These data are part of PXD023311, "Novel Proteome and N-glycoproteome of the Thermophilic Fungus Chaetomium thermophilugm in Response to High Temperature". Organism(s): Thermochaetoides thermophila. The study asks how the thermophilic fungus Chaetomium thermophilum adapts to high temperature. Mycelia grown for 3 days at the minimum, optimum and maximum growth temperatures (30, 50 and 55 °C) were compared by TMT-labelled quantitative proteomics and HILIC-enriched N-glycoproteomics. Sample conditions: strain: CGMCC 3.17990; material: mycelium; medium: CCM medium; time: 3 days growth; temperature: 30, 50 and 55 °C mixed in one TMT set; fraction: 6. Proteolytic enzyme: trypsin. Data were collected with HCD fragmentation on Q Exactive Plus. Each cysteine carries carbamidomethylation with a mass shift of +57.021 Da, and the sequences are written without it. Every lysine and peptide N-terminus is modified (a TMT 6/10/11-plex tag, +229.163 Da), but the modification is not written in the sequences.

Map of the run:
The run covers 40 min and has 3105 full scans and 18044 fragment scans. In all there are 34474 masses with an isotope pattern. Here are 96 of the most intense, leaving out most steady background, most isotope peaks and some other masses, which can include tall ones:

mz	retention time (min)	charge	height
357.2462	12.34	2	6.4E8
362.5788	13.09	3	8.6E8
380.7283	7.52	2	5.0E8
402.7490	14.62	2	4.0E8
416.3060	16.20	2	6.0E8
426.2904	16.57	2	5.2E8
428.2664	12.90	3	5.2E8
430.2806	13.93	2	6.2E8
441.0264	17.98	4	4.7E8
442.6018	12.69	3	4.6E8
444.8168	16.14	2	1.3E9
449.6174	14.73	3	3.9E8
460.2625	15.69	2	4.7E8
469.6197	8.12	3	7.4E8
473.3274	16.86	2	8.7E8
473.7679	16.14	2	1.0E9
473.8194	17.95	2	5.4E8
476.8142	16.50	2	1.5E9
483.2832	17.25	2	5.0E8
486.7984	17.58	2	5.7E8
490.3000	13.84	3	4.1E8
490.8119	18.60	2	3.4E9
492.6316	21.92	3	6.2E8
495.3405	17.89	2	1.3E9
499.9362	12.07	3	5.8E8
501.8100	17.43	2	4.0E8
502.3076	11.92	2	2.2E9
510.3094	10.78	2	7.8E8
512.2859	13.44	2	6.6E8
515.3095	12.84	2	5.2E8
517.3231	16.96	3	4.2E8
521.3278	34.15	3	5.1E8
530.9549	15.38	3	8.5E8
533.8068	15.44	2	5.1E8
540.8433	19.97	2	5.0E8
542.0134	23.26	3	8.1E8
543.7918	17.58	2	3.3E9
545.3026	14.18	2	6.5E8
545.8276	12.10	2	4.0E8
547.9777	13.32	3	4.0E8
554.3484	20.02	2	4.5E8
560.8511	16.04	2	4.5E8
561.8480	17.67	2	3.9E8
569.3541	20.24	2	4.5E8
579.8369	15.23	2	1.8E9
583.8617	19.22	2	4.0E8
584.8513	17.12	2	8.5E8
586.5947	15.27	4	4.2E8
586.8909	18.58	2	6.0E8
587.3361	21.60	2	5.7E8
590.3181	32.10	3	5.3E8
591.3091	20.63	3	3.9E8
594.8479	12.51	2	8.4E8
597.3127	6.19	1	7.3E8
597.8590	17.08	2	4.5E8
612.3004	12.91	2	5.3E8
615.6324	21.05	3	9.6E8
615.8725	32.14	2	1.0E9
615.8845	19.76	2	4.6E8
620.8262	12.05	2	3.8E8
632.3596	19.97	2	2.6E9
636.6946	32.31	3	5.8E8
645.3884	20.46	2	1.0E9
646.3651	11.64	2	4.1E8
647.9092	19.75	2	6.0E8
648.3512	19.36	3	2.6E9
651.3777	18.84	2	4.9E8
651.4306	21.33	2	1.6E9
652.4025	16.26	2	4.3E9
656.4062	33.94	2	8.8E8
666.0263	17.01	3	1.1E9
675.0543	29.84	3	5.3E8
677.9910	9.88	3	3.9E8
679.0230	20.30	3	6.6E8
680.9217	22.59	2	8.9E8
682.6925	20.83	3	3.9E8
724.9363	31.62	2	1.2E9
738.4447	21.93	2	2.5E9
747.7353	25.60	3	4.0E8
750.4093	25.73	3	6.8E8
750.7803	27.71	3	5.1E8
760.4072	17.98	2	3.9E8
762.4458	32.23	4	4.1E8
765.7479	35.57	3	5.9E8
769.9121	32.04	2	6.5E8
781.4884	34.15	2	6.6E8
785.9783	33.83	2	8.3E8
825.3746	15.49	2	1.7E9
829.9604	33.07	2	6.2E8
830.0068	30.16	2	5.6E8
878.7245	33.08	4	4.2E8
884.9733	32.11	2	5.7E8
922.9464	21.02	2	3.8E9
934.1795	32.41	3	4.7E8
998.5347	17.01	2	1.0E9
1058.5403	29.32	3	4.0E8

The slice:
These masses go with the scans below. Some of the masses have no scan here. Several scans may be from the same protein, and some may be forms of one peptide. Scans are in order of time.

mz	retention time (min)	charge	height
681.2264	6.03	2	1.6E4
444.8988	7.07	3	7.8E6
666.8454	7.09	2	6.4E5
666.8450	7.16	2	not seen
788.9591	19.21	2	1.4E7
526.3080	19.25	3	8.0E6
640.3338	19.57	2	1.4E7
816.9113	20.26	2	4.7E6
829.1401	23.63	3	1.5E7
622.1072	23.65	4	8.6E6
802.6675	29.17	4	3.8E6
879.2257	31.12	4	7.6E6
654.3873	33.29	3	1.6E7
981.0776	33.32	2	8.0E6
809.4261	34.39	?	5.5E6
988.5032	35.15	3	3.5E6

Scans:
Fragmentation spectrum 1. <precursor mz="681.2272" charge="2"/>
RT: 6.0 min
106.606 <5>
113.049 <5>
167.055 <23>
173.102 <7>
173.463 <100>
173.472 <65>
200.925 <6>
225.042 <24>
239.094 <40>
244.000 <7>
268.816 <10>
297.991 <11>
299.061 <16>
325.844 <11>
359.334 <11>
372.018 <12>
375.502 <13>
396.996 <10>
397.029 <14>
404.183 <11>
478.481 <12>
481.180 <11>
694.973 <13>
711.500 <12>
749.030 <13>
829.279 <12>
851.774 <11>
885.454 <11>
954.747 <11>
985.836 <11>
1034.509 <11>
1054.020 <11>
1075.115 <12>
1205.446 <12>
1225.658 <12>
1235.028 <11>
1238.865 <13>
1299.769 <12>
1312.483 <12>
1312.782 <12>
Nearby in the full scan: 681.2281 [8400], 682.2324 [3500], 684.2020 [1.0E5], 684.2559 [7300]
Matches: unknown

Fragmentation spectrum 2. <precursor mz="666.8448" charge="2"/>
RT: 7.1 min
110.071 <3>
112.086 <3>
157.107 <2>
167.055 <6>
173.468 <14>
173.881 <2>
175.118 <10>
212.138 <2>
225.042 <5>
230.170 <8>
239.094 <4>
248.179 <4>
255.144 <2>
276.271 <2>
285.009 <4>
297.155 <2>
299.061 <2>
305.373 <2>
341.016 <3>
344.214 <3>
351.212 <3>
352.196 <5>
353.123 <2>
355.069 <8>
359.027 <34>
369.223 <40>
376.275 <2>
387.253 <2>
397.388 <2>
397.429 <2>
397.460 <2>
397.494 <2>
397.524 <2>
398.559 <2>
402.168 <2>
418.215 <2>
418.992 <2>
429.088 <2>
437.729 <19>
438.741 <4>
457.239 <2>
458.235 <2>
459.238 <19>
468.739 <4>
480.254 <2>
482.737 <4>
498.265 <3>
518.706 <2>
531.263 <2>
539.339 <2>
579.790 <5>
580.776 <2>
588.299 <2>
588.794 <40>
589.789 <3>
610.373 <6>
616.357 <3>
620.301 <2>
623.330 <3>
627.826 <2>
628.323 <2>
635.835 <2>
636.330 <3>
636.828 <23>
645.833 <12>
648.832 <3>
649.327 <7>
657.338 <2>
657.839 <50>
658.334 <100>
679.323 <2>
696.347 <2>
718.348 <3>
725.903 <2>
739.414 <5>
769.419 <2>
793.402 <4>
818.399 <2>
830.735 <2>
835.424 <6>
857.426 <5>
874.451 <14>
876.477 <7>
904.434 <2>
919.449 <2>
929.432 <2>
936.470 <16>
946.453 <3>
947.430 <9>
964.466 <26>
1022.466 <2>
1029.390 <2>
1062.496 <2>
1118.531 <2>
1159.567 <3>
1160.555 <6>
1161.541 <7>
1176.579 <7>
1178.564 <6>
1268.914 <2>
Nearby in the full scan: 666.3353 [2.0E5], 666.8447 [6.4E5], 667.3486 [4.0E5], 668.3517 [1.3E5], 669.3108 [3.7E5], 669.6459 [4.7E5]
Matches:
  NDGYREPPR (near certain)
From: RRM domain-containing protein (CTHT_0055330, G0SBZ4, Chaetomium thermophilum)
Fragment assignments:
- 658.33: p-NH3(2+)
- 657.84: p-H2O(2+)
- 369.22: y3
- 964.47: b6
- 437.73: y7(2+)
- 459.24: b2
- 936.47: a6
- 874.45: y7
- 175.12: y1
- 230.17: intact tag
- 835.42: b5
- 579.79: b8(2+)
- 352.20: y3-NH3
- 857.43: y7-NH3
- 482.74: b6(2+)
- 351.21: y3-H2O
- 498.27: y4
- 112.09: imm. R-NH3
- 946.45: b6-H2O
- 344.21: b1
- 531.26: b7(2+)
- 818.40: b5-NH3
- 480.25: y4-H2O
- 255.14: y2-NH3
- 418.22: b5(2+)
- 679.32: b4
- 157.11: y1-H2O

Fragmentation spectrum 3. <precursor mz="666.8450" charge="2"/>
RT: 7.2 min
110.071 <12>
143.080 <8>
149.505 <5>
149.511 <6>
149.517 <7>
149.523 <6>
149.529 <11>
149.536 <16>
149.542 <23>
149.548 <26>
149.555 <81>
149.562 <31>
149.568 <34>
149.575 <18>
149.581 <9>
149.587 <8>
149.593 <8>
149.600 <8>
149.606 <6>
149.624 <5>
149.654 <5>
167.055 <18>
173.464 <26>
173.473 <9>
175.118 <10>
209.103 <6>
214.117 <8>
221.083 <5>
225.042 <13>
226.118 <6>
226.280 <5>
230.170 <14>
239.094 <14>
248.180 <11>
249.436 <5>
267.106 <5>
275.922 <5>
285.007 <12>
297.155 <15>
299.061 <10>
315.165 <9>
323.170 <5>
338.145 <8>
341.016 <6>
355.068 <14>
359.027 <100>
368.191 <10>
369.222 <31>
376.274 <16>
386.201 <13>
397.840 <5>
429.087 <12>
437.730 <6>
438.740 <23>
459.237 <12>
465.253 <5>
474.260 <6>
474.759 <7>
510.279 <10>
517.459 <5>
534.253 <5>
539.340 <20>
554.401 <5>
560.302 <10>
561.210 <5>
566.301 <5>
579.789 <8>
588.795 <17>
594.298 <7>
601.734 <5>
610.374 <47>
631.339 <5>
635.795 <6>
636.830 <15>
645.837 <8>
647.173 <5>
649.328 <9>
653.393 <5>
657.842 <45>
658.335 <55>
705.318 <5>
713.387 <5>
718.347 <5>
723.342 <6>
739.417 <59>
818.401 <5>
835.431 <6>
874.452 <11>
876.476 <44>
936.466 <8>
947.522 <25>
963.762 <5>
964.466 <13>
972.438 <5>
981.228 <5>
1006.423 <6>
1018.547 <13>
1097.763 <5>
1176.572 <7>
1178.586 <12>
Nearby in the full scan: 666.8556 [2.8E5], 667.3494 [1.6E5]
The same precursor as scan 2 and at about the same time. The peaks in common include scan 2's b2, b5, b6, b8(2+), y1, y3, y7 and y7(2+).
Matches:
  NDGYREPPR (likely)
From: RRM domain-containing protein (CTHT_0055330, G0SBZ4, Chaetomium thermophilum), if the peptide is right
Fragment assignments:
- 658.34: p-NH3(2+)
- 657.84: p-H2O(2+)
- 369.22: y3
- 230.17: intact tag
- 964.47: b6
- 459.24: b2
- 874.45: y7
- 175.12: y1
- 936.47: a6
- 579.79: b8(2+)
- 437.73: y7(2+)
- 835.43: b5
- 972.44: y8-NH3
- 818.40: b5-NH3

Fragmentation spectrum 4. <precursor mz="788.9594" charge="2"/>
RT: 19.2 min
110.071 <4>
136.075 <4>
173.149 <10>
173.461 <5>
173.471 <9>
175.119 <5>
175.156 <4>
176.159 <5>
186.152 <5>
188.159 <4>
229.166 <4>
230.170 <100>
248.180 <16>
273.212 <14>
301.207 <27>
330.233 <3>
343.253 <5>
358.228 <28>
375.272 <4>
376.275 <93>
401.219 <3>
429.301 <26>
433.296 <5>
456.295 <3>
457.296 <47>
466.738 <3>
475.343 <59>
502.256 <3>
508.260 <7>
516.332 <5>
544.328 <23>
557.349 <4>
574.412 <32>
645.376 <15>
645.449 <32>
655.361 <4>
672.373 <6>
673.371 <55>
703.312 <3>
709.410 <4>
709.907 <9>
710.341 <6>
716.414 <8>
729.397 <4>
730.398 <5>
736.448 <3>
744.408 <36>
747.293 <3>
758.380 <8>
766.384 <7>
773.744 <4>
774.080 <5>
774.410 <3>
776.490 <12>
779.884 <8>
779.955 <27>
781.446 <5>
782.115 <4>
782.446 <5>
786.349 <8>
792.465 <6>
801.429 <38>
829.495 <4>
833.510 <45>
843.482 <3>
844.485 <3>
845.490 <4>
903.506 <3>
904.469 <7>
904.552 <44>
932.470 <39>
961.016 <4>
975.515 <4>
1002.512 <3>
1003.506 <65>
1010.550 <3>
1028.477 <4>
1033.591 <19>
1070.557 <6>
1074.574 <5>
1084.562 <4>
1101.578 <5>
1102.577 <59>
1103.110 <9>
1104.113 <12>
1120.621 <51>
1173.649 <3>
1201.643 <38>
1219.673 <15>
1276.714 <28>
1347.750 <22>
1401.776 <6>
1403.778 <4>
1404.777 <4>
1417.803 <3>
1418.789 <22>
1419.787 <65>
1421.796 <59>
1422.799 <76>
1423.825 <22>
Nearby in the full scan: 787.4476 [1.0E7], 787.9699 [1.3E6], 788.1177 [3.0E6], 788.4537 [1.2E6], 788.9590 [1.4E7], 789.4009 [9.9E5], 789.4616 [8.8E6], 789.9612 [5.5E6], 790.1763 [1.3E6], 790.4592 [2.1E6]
Matches:
  AGVSEAGMAVVK (near certain)
From: Carboxymuconolactone decarboxylase-like domain-containing protein (CTHT_0050930, G0SD90, Chaetomium thermophilum)
Fragment assignments:
- 230.17: intact tag
- 376.28: y1
- 1003.51: b9
- 475.34: y2
- 1102.58: b10
- 673.37: b5
- 1120.62: y9
- 457.30: b3
- 833.51: y6
- 904.55: y7
- 932.47: b8
- 1201.64: b11
- 801.43: b7
- 744.41: b6
- 645.45: y4
- 574.41: y3
- 1276.71: y11
- 358.23: b2
- 779.96: p-H2O(2+)
- 301.21: b1
- 429.30: a3
- 544.33: b4
- 1033.59: y8
- 645.38: a5
- 273.21: a1
- 776.49: y5
- 716.41: a6
- 904.47: a8
- 1074.57: a10
- 516.33: a4
- 655.36: b5-H2O
- 1084.56: b10-H2O
- 975.52: a9
- 401.22: int(MAVV)
- 330.23: a2
- 1173.65: a11
Apparently also in the isolation window: YDYDIESSK [z=2] - b2 508.26, b4 786.35, y5 792.47, b6 1028.48, y7 1070.56

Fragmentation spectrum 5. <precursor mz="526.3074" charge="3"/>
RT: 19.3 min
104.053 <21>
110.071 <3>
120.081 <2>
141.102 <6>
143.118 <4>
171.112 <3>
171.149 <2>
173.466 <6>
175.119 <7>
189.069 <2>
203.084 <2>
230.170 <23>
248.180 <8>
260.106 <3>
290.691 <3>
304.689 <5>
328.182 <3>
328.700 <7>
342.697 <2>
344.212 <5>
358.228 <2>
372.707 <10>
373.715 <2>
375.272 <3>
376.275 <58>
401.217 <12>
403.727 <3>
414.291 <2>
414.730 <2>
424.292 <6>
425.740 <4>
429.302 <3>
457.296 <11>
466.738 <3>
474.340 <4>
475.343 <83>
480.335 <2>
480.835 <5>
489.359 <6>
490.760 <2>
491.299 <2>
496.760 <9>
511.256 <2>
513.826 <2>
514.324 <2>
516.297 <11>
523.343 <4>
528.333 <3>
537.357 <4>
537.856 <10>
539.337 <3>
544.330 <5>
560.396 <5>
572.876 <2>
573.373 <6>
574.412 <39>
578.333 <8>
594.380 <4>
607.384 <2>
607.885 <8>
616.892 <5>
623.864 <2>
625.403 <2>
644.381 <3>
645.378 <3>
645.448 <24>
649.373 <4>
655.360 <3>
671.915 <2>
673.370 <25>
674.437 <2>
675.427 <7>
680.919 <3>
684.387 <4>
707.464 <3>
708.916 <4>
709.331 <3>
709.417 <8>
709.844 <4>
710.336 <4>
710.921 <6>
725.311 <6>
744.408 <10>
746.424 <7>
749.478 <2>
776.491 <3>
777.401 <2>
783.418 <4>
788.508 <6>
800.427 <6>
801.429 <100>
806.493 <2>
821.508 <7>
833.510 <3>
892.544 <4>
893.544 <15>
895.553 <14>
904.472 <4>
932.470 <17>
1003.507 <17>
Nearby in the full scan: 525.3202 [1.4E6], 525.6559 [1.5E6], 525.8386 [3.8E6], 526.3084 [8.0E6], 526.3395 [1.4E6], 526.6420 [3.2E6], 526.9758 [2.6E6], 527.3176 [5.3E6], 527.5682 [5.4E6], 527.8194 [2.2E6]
Same neutral mass as scan 4, in a different charge state and at about the same time. The peaks in common include scan 4's b8, b9, y1, y2, y3, y4, y5 and y6.
Matches:
  AGVSEAGMAVVK (near certain)
From: Carboxymuconolactone decarboxylase-like domain-containing protein (CTHT_0050930, G0SD90, Chaetomium thermophilum)
Fragment assignments:
- 801.43: b7
- 475.34: y2
- 376.28: y1
- 574.41: y3
- 673.37: b5
- 645.45: y4
- 230.17: intact tag
- 104.05: imm. M
- 1003.51: b9
- 932.47: b8
- 457.30: b3
- 744.41: b6
- 544.33: b4
- 143.12: int(AV-CO)
- 904.47: a8
- 783.42: b7-H2O
- 645.38: a5
- 833.51: y6
- 429.30: a3
- 655.36: b5-H2O
- 260.11: int(AGM)
- 776.49: y5
- 171.11: int(AV)
- 189.07: int(GM)
- 358.23: b2
- 203.08: int(MA)

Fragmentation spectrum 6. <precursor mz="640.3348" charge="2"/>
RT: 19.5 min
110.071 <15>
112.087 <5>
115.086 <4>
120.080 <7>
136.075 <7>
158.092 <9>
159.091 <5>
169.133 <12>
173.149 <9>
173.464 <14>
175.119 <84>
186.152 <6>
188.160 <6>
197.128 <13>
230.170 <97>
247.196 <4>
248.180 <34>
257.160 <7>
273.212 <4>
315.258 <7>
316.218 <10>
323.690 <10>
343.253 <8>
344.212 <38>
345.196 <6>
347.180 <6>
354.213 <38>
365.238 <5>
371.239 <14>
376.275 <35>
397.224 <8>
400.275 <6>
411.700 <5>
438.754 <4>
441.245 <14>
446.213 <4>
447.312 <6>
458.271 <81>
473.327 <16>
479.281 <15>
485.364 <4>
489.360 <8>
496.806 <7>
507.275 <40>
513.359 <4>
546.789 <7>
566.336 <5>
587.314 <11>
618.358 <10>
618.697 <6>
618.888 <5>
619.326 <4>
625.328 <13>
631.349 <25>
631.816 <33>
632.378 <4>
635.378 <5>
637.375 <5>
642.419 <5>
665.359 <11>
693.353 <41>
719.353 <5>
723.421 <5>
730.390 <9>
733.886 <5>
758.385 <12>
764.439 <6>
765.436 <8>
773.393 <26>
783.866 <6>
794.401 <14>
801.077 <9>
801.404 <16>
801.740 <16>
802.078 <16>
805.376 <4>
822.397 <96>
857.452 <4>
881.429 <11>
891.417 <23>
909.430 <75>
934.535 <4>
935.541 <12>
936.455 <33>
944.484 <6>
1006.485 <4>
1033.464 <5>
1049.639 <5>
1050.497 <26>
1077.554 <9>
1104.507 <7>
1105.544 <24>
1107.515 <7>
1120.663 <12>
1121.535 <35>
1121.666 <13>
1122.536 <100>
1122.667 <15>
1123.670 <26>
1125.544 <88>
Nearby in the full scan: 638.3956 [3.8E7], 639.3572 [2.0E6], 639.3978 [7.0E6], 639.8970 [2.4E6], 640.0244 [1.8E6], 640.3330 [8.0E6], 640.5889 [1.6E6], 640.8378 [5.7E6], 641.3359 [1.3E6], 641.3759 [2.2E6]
Matches:
  NYWESPVR (near certain)
From: Endoplasmic reticulum-Golgi intermediate compartment protein (CTHT_0054620, G0SBS5, Chaetomium thermophilum)
Fragment assignments:
- 230.17: intact tag
- 822.40: b4
- 175.12: y1
- 458.27: y4
- 909.43: b5
- 693.35: b3
- 507.28: b2
- 354.21: y3-NH3
- 344.21: b1
- 936.46: y7
- 631.82: p-NH3(2+)
- 773.39: y6
- 1105.54: b7
- 891.42: b5-H2O
- 479.28: a2
- 371.24: y3
- 794.40: a4
- 441.25: y4-NH3
- 197.13: int(PV)
- 169.13: int(PV-CO)
- 665.36: a3
- 587.31: y5
- 881.43: a5
- 316.22: a1
- 158.09: y1-NH3
- 1077.55: a7
- 257.16: y2-NH3
- 136.08: imm. Y
- 112.09: imm. R-NH3
- 159.09: imm. W
- 805.38: b4-NH3
- 1006.49: b6

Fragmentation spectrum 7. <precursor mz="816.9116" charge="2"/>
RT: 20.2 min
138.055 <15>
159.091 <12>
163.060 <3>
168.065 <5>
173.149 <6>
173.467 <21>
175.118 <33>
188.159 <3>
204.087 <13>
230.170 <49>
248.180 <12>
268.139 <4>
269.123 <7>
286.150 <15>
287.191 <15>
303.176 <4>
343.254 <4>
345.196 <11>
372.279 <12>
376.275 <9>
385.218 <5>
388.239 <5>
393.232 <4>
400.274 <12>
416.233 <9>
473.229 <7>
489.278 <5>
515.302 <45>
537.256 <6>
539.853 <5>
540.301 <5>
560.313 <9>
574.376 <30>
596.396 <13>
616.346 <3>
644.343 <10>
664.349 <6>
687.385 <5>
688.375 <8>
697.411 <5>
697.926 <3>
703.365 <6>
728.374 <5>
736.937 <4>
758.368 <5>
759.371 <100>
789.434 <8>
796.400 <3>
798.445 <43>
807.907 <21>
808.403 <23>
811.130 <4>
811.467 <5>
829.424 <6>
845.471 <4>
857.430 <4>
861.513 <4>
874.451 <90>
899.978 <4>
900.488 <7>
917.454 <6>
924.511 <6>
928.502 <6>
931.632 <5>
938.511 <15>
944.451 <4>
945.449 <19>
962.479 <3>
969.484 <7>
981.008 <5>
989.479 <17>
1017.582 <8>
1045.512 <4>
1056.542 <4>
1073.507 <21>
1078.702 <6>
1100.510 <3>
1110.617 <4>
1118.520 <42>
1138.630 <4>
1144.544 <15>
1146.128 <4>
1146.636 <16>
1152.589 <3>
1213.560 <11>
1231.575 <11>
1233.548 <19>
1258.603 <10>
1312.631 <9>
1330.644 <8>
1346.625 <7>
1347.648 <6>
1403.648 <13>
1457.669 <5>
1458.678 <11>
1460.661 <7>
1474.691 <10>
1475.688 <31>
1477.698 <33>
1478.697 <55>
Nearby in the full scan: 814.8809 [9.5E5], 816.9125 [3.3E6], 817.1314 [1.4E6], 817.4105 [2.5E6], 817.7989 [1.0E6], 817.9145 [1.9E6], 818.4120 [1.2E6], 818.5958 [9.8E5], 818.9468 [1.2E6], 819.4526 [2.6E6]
Matches:
  GIDEDWQASVQR (near certain)
From: Uncharacterized protein (CTHT_0030050, G0S3N7, Chaetomium thermophilum)
Fragment assignments:
- 759.37: b5
- 874.45: y7
- 230.17: intact tag
- 515.30: b3
- 1118.52: y9
- 175.12: y1
- 808.40: p-NH3(2+)
- 1073.51: b7
- 807.91: p-H2O(2+)
- 1233.55: y10
- 945.45: b6
- 989.48: y8
- 286.15: y2-NH3
- 1144.54: b8
- 287.19: b1
- 159.09: imm. W
- 372.28: a2
- 400.27: b2
- 1231.58: b9
- 1213.56: b9-H2O
- 644.34: b4
- 560.31: y5
- 1312.63: b10-H2O
- 688.38: y6
- 1330.64: b10
- 1346.63: y11
- 917.45: a6
- 489.28: y4
- 385.22: y3-NH3
- 1045.51: a7
- 303.18: y2
- 857.43: y7-NH3
- 616.35: a4
- 1100.51: y9-H2O

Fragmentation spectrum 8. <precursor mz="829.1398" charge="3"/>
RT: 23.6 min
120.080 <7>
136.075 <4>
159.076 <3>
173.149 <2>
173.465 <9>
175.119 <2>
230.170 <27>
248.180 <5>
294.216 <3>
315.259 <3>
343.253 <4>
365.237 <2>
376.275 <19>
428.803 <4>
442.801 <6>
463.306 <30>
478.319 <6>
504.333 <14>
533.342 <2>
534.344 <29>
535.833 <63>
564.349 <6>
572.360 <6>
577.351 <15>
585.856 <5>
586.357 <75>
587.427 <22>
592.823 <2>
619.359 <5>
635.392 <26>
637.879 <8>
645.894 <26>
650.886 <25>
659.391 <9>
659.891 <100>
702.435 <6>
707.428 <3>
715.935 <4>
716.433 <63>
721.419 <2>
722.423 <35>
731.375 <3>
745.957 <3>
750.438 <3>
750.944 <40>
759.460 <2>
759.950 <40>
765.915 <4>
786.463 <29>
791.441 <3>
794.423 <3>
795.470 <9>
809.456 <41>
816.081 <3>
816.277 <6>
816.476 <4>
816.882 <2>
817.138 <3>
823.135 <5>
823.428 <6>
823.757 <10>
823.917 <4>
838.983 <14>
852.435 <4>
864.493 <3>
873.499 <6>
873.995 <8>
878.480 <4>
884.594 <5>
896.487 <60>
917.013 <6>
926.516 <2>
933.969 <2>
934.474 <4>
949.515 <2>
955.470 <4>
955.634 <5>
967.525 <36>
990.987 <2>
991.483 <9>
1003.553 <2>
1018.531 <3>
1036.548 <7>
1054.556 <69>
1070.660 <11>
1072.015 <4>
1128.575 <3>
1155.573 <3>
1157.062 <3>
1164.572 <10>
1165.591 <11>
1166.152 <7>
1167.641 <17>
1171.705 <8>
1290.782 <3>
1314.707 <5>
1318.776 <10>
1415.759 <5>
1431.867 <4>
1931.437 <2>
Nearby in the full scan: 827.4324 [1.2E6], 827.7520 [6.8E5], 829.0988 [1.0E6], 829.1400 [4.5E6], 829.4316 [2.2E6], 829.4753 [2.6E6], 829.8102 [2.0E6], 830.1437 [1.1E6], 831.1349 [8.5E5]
Matches:
  KPSIADTFISASSSTASK (near certain)
From: nicotinate phosphoribosyltransferase (CTHT_0058370, G0SCT6, Chaetomium thermophilum)
Fragment assignments:
- 659.89: b8(2+)
- 586.36: b7(2+)
- 1054.56: y9
- 716.43: b9(2+)
- 535.83: b6(2+)
- 896.49: y7
- 809.46: y6
- 750.94: b10-H2O(2+)
- 759.95: b10(2+)
- 967.53: y8
- 722.42: y5
- 463.31: y2
- 534.34: y3
- 786.46: b11-H2O(2+)
- 230.17: intact tag
- 635.39: y4
- 650.89: b8-H2O(2+)
- 587.43: b1
- 376.28: y1
- 1167.64: y10
- 577.35: b7-H2O(2+)
- 838.98: b12(2+)
- 1070.66: b6
- 1318.78: b8
- 795.47: b11(2+)
- 1171.71: b7
- 874.00: b13-H2O(2+) 13C
- 1036.55: y9-H2O
- 120.08: imm. F
- 873.50: b13-H2O(2+)
- 478.32: b5(2+)
- 442.80: b4(2+)
- 917.01: b14-H2O(2+)
- 955.63: b5
- 1415.76: y12
- 884.59: b4
- 823.14: p-H2O(3+)
- 1314.71: y11
- 878.48: y7-H2O
- 1431.87: b9
- 791.44: y6-H2O
- 1290.78: a8
- 707.43: b9-H2O(2+)
- 294.22: b1(2+)
- 159.08: int(SA)
- 949.52: y8-H2O
- 1003.55: b16-NH3(2+)

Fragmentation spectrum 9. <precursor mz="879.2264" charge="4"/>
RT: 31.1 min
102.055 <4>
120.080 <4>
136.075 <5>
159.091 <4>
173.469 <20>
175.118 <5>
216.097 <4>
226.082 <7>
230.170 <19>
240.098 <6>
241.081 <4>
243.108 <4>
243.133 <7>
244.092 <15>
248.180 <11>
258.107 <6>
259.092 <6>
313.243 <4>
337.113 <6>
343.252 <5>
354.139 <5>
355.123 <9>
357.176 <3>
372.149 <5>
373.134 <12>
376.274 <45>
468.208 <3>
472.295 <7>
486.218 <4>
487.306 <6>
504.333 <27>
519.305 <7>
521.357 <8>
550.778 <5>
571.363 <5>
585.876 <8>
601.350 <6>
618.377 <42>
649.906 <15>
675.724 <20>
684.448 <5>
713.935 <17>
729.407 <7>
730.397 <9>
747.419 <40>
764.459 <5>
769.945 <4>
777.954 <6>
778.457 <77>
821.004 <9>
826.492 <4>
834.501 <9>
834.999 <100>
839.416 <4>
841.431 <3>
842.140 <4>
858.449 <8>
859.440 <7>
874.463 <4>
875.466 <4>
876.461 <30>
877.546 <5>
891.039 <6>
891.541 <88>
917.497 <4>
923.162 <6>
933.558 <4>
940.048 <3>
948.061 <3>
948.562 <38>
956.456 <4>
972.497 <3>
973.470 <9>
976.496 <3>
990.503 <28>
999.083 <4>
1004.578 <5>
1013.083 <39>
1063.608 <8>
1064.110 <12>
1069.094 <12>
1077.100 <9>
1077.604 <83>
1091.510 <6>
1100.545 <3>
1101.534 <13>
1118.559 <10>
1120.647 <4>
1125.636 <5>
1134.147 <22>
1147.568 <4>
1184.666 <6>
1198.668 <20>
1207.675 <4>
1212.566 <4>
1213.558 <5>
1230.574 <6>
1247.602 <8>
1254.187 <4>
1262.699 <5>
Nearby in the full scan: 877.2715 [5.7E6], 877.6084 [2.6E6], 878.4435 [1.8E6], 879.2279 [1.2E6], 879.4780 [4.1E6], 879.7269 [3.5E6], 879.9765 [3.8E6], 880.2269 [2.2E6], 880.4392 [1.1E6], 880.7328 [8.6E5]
Matches:
  LEVIKEQQELINEELEQNEENQK (near certain)
From: Letm1 RBD domain-containing protein (CTHT_0073430, G0SHU7, Chaetomium thermophilum)
Fragment assignments:
- 835.00: b10(2+)
- 891.54: b11(2+)
- 1077.60: b14(2+)
- 778.46: b9(2+)
- 376.27: y1
- 618.38: y3
- 747.42: y4
- 1013.08: b13(2+)
- 948.56: b12(2+)
- 876.46: y5
- 990.50: y6
- 504.33: y2
- 1134.15: b15(2+)
- 1198.67: b16(2+)
- 230.17: intact tag
- 713.94: b8(2+)
- 244.09: int(NE)
- 649.91: b7(2+)
- 1101.53: y7-NH3
- 373.13: int(NEE)
- 1069.09: b14-NH3(2+)
- 1118.56: y7
- 355.12: int(NEE-H2O)
- 730.40: y4-NH3
- 973.47: y6-NH3
- 521.36: b5(2+)
- 1247.60: y8
- 858.45: y5-H2O
- 585.88: b6(2+)
- 859.44: y5-NH3
- 729.41: y4-H2O
- 243.13: int(EL)
- 226.08: int(NE-H2O)
- 472.30: b2
- 601.35: y3-NH3
- 487.31: y2-NH3
- 258.11: int(EQ)
- 1230.57: y8-NH3
- 240.10: int(EQ-H2O)
- 259.09: int(EE)
- 550.78: y7-H2O(2+)
- 372.15: int(EQN)
- 1125.64: b15-NH3(2+)
- 343.25: b1
- 1004.58: b13-NH3(2+)
- 571.36: b3
- 354.14: int(EQN-H2O)
- 684.45: b4
- 1262.70: b17(2+)
- 241.08: int(EE-H2O)
- 486.22: int(INEE)
- 102.06: imm. E
- 769.95: b9-NH3(2+)
- 243.11: int(QN)
- 826.49: b10-NH3(2+)
- 1254.19: b17-NH3(2+)
- 216.10: int(NE-CO)
- 940.05: b12-NH3(2+)
- 972.50: y6-H2O
- 357.18: int(INE)
- 1100.55: y7-H2O

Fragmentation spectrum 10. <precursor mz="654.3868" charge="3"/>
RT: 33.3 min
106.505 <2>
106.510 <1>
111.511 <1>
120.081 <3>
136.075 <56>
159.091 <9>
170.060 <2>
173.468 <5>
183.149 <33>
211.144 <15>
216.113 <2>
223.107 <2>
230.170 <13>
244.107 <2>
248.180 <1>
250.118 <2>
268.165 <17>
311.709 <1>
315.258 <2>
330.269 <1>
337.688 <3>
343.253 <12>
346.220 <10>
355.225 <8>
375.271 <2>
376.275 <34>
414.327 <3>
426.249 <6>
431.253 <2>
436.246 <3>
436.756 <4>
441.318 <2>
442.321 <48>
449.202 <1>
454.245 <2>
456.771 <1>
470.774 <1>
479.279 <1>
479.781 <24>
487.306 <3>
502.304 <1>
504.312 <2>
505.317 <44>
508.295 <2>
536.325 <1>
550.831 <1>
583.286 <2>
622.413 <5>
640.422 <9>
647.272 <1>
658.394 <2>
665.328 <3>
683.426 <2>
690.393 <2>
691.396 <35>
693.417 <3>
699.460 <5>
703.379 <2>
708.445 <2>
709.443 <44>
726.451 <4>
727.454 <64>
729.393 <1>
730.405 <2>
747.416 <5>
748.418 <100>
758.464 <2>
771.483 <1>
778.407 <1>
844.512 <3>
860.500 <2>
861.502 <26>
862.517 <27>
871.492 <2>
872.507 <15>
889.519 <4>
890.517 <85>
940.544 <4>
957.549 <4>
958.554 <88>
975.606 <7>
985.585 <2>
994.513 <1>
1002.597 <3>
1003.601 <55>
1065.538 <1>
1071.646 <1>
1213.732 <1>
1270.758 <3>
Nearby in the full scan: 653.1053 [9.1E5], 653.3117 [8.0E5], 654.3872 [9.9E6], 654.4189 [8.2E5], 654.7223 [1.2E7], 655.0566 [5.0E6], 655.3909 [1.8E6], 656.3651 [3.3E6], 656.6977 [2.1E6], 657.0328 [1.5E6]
Matches:
  IVPTSYLPLGWEK (near certain)
From: Endoplasmic reticulum-Golgi intermediate compartment protein (CTHT_0054620, G0SBS5, Chaetomium thermophilum)
Fragment assignments:
- 748.42: y4
- 958.55: y6
- 890.52: b6
- 727.45: b5
- 136.08: imm. Y
- 1003.60: b7
- 442.32: b2
- 505.32: y2
- 709.44: b5-H2O
- 691.40: y3
- 376.28: y1
- 183.15: int(LP-CO)
- 862.52: a6
- 861.50: y5
- 479.78: y6(2+)
- 268.17: int(PLG)
- 211.14: int(LP)
- 872.51: b6-H2O
- 230.17: intact tag
- 343.25: b1
- 159.09: imm. W
- 640.42: b4
- 975.61: a7
- 622.41: b4-H2O
- 699.46: a5
- 940.54: y6-H2O
- 487.31: y2-H2O
- 337.69: y3-NH3(2+)
- 414.33: a2
- 1270.76: b10
- 216.11: int(GW-CO)
- 244.11: int(GW)
- 583.29: int(PLGWE)
- 315.26: a1
- 454.25: int(PLGW)
- 703.38: y10-NH3(2+)
- 730.41: y4-H2O
- 431.25: y5(2+)
- 985.59: b7-H2O
- 536.33: y7(2+)
- 1071.65: y7
- 470.77: y6-H2O(2+)
- 1213.73: b9
- 449.20: int(PTSY)

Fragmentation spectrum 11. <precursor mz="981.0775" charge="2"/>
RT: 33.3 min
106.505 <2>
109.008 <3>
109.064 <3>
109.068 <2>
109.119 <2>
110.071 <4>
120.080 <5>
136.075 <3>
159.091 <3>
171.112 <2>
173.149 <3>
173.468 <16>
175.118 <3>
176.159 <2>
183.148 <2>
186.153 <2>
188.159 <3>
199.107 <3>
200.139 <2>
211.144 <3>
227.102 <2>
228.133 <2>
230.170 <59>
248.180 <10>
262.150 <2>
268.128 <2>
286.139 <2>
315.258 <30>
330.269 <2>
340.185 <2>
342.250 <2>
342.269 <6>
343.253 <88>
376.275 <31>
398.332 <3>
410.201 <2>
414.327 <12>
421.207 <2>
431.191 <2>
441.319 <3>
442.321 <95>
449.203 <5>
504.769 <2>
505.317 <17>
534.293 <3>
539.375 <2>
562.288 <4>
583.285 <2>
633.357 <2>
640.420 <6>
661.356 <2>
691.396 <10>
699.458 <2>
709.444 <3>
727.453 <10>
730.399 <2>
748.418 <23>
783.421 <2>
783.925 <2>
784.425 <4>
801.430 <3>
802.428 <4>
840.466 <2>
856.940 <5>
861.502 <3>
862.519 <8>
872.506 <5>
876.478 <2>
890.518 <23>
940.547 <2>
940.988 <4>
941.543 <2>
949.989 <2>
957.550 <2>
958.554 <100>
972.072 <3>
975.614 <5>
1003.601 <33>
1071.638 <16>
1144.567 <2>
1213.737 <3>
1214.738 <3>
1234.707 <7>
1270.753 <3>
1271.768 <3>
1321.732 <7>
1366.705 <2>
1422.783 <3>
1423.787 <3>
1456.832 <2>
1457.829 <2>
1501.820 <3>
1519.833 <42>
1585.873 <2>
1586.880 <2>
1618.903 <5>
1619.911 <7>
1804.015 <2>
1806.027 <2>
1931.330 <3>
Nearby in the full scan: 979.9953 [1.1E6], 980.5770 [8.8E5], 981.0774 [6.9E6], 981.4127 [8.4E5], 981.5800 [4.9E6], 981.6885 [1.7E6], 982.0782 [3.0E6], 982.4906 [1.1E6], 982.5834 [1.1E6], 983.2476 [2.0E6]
Same neutral mass as scan 10, in a different charge state and at about the same time. Recurring here: scan 10's b10, y1, y2, y3, y4, y5, y6 and y7.
Matches:
  IVPTSYLPLGWEK (near certain)
From: Endoplasmic reticulum-Golgi intermediate compartment protein (CTHT_0054620, G0SBS5, Chaetomium thermophilum)
Fragment assignments:
- 958.55: y6
- 442.32: b2
- 343.25: b1
- 230.17: intact tag
- 1519.83: y11
- 1003.60: b7
- 376.28: y1
- 315.26: a1
- 890.52: b6
- 748.42: y4
- 505.32: y2
- 1071.64: y7
- 414.33: a2
- 691.40: y3
- 727.45: b5
- 862.52: a6
- 1619.91: y12 13C
- 1321.73: y9
- 1234.71: y8
- 640.42: b4
- 449.20: int(PTSY)
- 872.51: b6-H2O
- 1618.90: y12
- 562.29: int(PTSYL)
- 1501.82: y11-H2O
- 972.07: p-H2O(2+)
- 1214.74: b9 13C
- 1213.74: b9
- 136.08: imm. Y
- 861.50: y5
- 159.09: imm. W
- 199.11: int(PT)
- 709.44: b5-H2O
- 1423.79: y10 13C
- 1271.77: b10 13C
- 1422.78: y10
- 1270.75: b10
- 211.14: int(LP)
- 583.29: int(PLGWE)
- 1457.83: b11 13C
- 286.14: int(PTS)
- 1586.88: b12 13C
- 1585.87: b12
- 183.15: int(LP-CO)
- 1456.83: b11
- 539.38: b3
- 268.13: int(PTS-H2O)
- 699.46: a5
- 940.55: y6-H2O
- 171.11: int(LG)

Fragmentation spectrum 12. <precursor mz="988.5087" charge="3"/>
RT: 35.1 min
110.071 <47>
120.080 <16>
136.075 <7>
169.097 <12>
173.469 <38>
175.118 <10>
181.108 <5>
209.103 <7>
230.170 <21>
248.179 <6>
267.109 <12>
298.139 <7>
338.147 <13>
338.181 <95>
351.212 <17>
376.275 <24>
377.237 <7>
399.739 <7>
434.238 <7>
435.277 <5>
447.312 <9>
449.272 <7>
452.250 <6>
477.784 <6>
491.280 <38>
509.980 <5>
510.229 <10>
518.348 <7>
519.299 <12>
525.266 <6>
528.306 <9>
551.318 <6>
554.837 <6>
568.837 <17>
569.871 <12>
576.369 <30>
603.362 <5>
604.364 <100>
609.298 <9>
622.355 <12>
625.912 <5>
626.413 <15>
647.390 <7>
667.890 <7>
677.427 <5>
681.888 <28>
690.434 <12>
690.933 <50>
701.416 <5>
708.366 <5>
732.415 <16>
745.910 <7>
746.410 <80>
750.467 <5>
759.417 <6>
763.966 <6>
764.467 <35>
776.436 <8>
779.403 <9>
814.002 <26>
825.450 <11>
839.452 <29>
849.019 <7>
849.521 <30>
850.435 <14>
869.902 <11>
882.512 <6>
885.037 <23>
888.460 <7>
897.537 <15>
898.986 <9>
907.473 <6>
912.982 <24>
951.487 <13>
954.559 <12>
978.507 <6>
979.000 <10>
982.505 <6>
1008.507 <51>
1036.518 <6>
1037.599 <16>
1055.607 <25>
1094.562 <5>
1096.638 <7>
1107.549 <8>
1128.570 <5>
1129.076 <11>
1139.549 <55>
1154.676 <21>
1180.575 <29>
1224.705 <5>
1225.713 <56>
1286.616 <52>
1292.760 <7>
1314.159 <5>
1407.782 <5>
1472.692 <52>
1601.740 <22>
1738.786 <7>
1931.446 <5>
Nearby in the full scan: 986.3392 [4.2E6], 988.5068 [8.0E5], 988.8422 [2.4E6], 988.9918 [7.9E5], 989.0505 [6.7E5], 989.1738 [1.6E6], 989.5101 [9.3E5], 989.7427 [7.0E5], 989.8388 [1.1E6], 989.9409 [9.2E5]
Matches:
  FNIPPVGTVAHEWFMGTAAVVGDYR (near certain)
From: nicotinate phosphoribosyltransferase (CTHT_0058370, G0SCT6, Chaetomium thermophilum)
Fragment assignments:
- 604.36: b3
- 338.18: y2
- 746.41: b12(2+)
- 1225.71: b10
- 1139.55: y11
- 1286.62: y12
- 1472.69: y13
- 1008.51: y10
- 110.07: imm. H
- 491.28: b2
- 576.37: a3
- 1180.58: y22(2+)
- 839.45: b13(2+)
- 681.89: b11(2+)
- 1055.61: b8
- 912.98: b14(2+)
- 1601.74: y14
- 230.17: intact tag
- 1154.68: b9
- 1037.60: b8-H2O
- 120.08: imm. F
- 897.54: b6
- 850.44: y8
- 338.15: int(AHE)
- 951.49: y9
- 954.56: b7
- 267.11: int(HE)
- 869.90: y15(2+)
- 1129.08: b19(2+) 13C
- 510.23: y4
- 175.12: y1
- 609.30: y5
- 779.40: y7
- 136.08: imm. Y
- 1738.79: y15
- 377.24: b1
- 209.10: int(AH)
- 978.51: b15(2+)
- 452.25: int(PPVGT)
- 982.51: p-H2O(3+)
- 551.32: int(PPVGTV)
- 708.37: y6
- 1128.57: b19(2+)
- 701.42: b4
- 181.11: int(AH-CO)

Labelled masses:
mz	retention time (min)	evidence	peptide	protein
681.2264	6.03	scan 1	unknown	-
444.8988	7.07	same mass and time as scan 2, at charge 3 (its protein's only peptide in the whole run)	NDGYREPPR	RRM domain-containing protein (G0SBZ4) (rests on one peptide)
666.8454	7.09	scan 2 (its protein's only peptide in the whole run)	NDGYREPPR	RRM domain-containing protein (G0SBZ4) (rests on one peptide)
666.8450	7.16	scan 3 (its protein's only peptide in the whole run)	NDGYREPPR (uncertain)	RRM domain-containing protein (G0SBZ4), if the peptide is right (rests on one peptide)
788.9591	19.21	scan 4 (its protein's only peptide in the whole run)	AGVSEAGMAVVK	Carboxymuconolactone decarboxylase-like domain-containing protein (G0SD90) (rests on one peptide)
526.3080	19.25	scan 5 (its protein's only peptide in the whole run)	AGVSEAGMAVVK	Carboxymuconolactone decarboxylase-like domain-containing protein (G0SD90) (rests on one peptide)
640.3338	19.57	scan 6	NYWESPVR	Endoplasmic reticulum-Golgi intermediate compartment protein (G0SBS5)
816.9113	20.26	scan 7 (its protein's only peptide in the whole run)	GIDEDWQASVQR	Uncharacterized protein (G0S3N7) (rests on one peptide)
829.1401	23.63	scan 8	KPSIADTFISASSSTASK	nicotinate phosphoribosyltransferase (G0SCT6)
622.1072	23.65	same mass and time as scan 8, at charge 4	KPSIADTFISASSSTASK	nicotinate phosphoribosyltransferase (G0SCT6)
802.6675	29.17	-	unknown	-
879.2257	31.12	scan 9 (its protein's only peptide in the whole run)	LEVIKEQQELINEELEQNEENQK	Letm1 RBD domain-containing protein (G0SHU7) (rests on one peptide)
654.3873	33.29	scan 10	IVPTSYLPLGWEK	Endoplasmic reticulum-Golgi intermediate compartment protein (G0SBS5)
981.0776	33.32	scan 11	IVPTSYLPLGWEK	Endoplasmic reticulum-Golgi intermediate compartment protein (G0SBS5)
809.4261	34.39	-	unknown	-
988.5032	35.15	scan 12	FNIPPVGTVAHEWFMGTAAVVGDYR	nicotinate phosphoribosyltransferase (G0SCT6)

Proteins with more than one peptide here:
- Scans 6, 10 and 11: 2 peptides of Endoplasmic reticulum-Golgi intermediate compartment protein (CTHT_0054620, G0SBS5, Chaetomium thermophilum). These scans cover residues 236-243 and 302-314 of its 436 residues.
- Scans 8 and 12: 2 peptides of nicotinate phosphoribosyltransferase (CTHT_0058370, G0SCT6, Chaetomium thermophilum). These scans cover residues 232-256 and 310-327 of its 484 residues.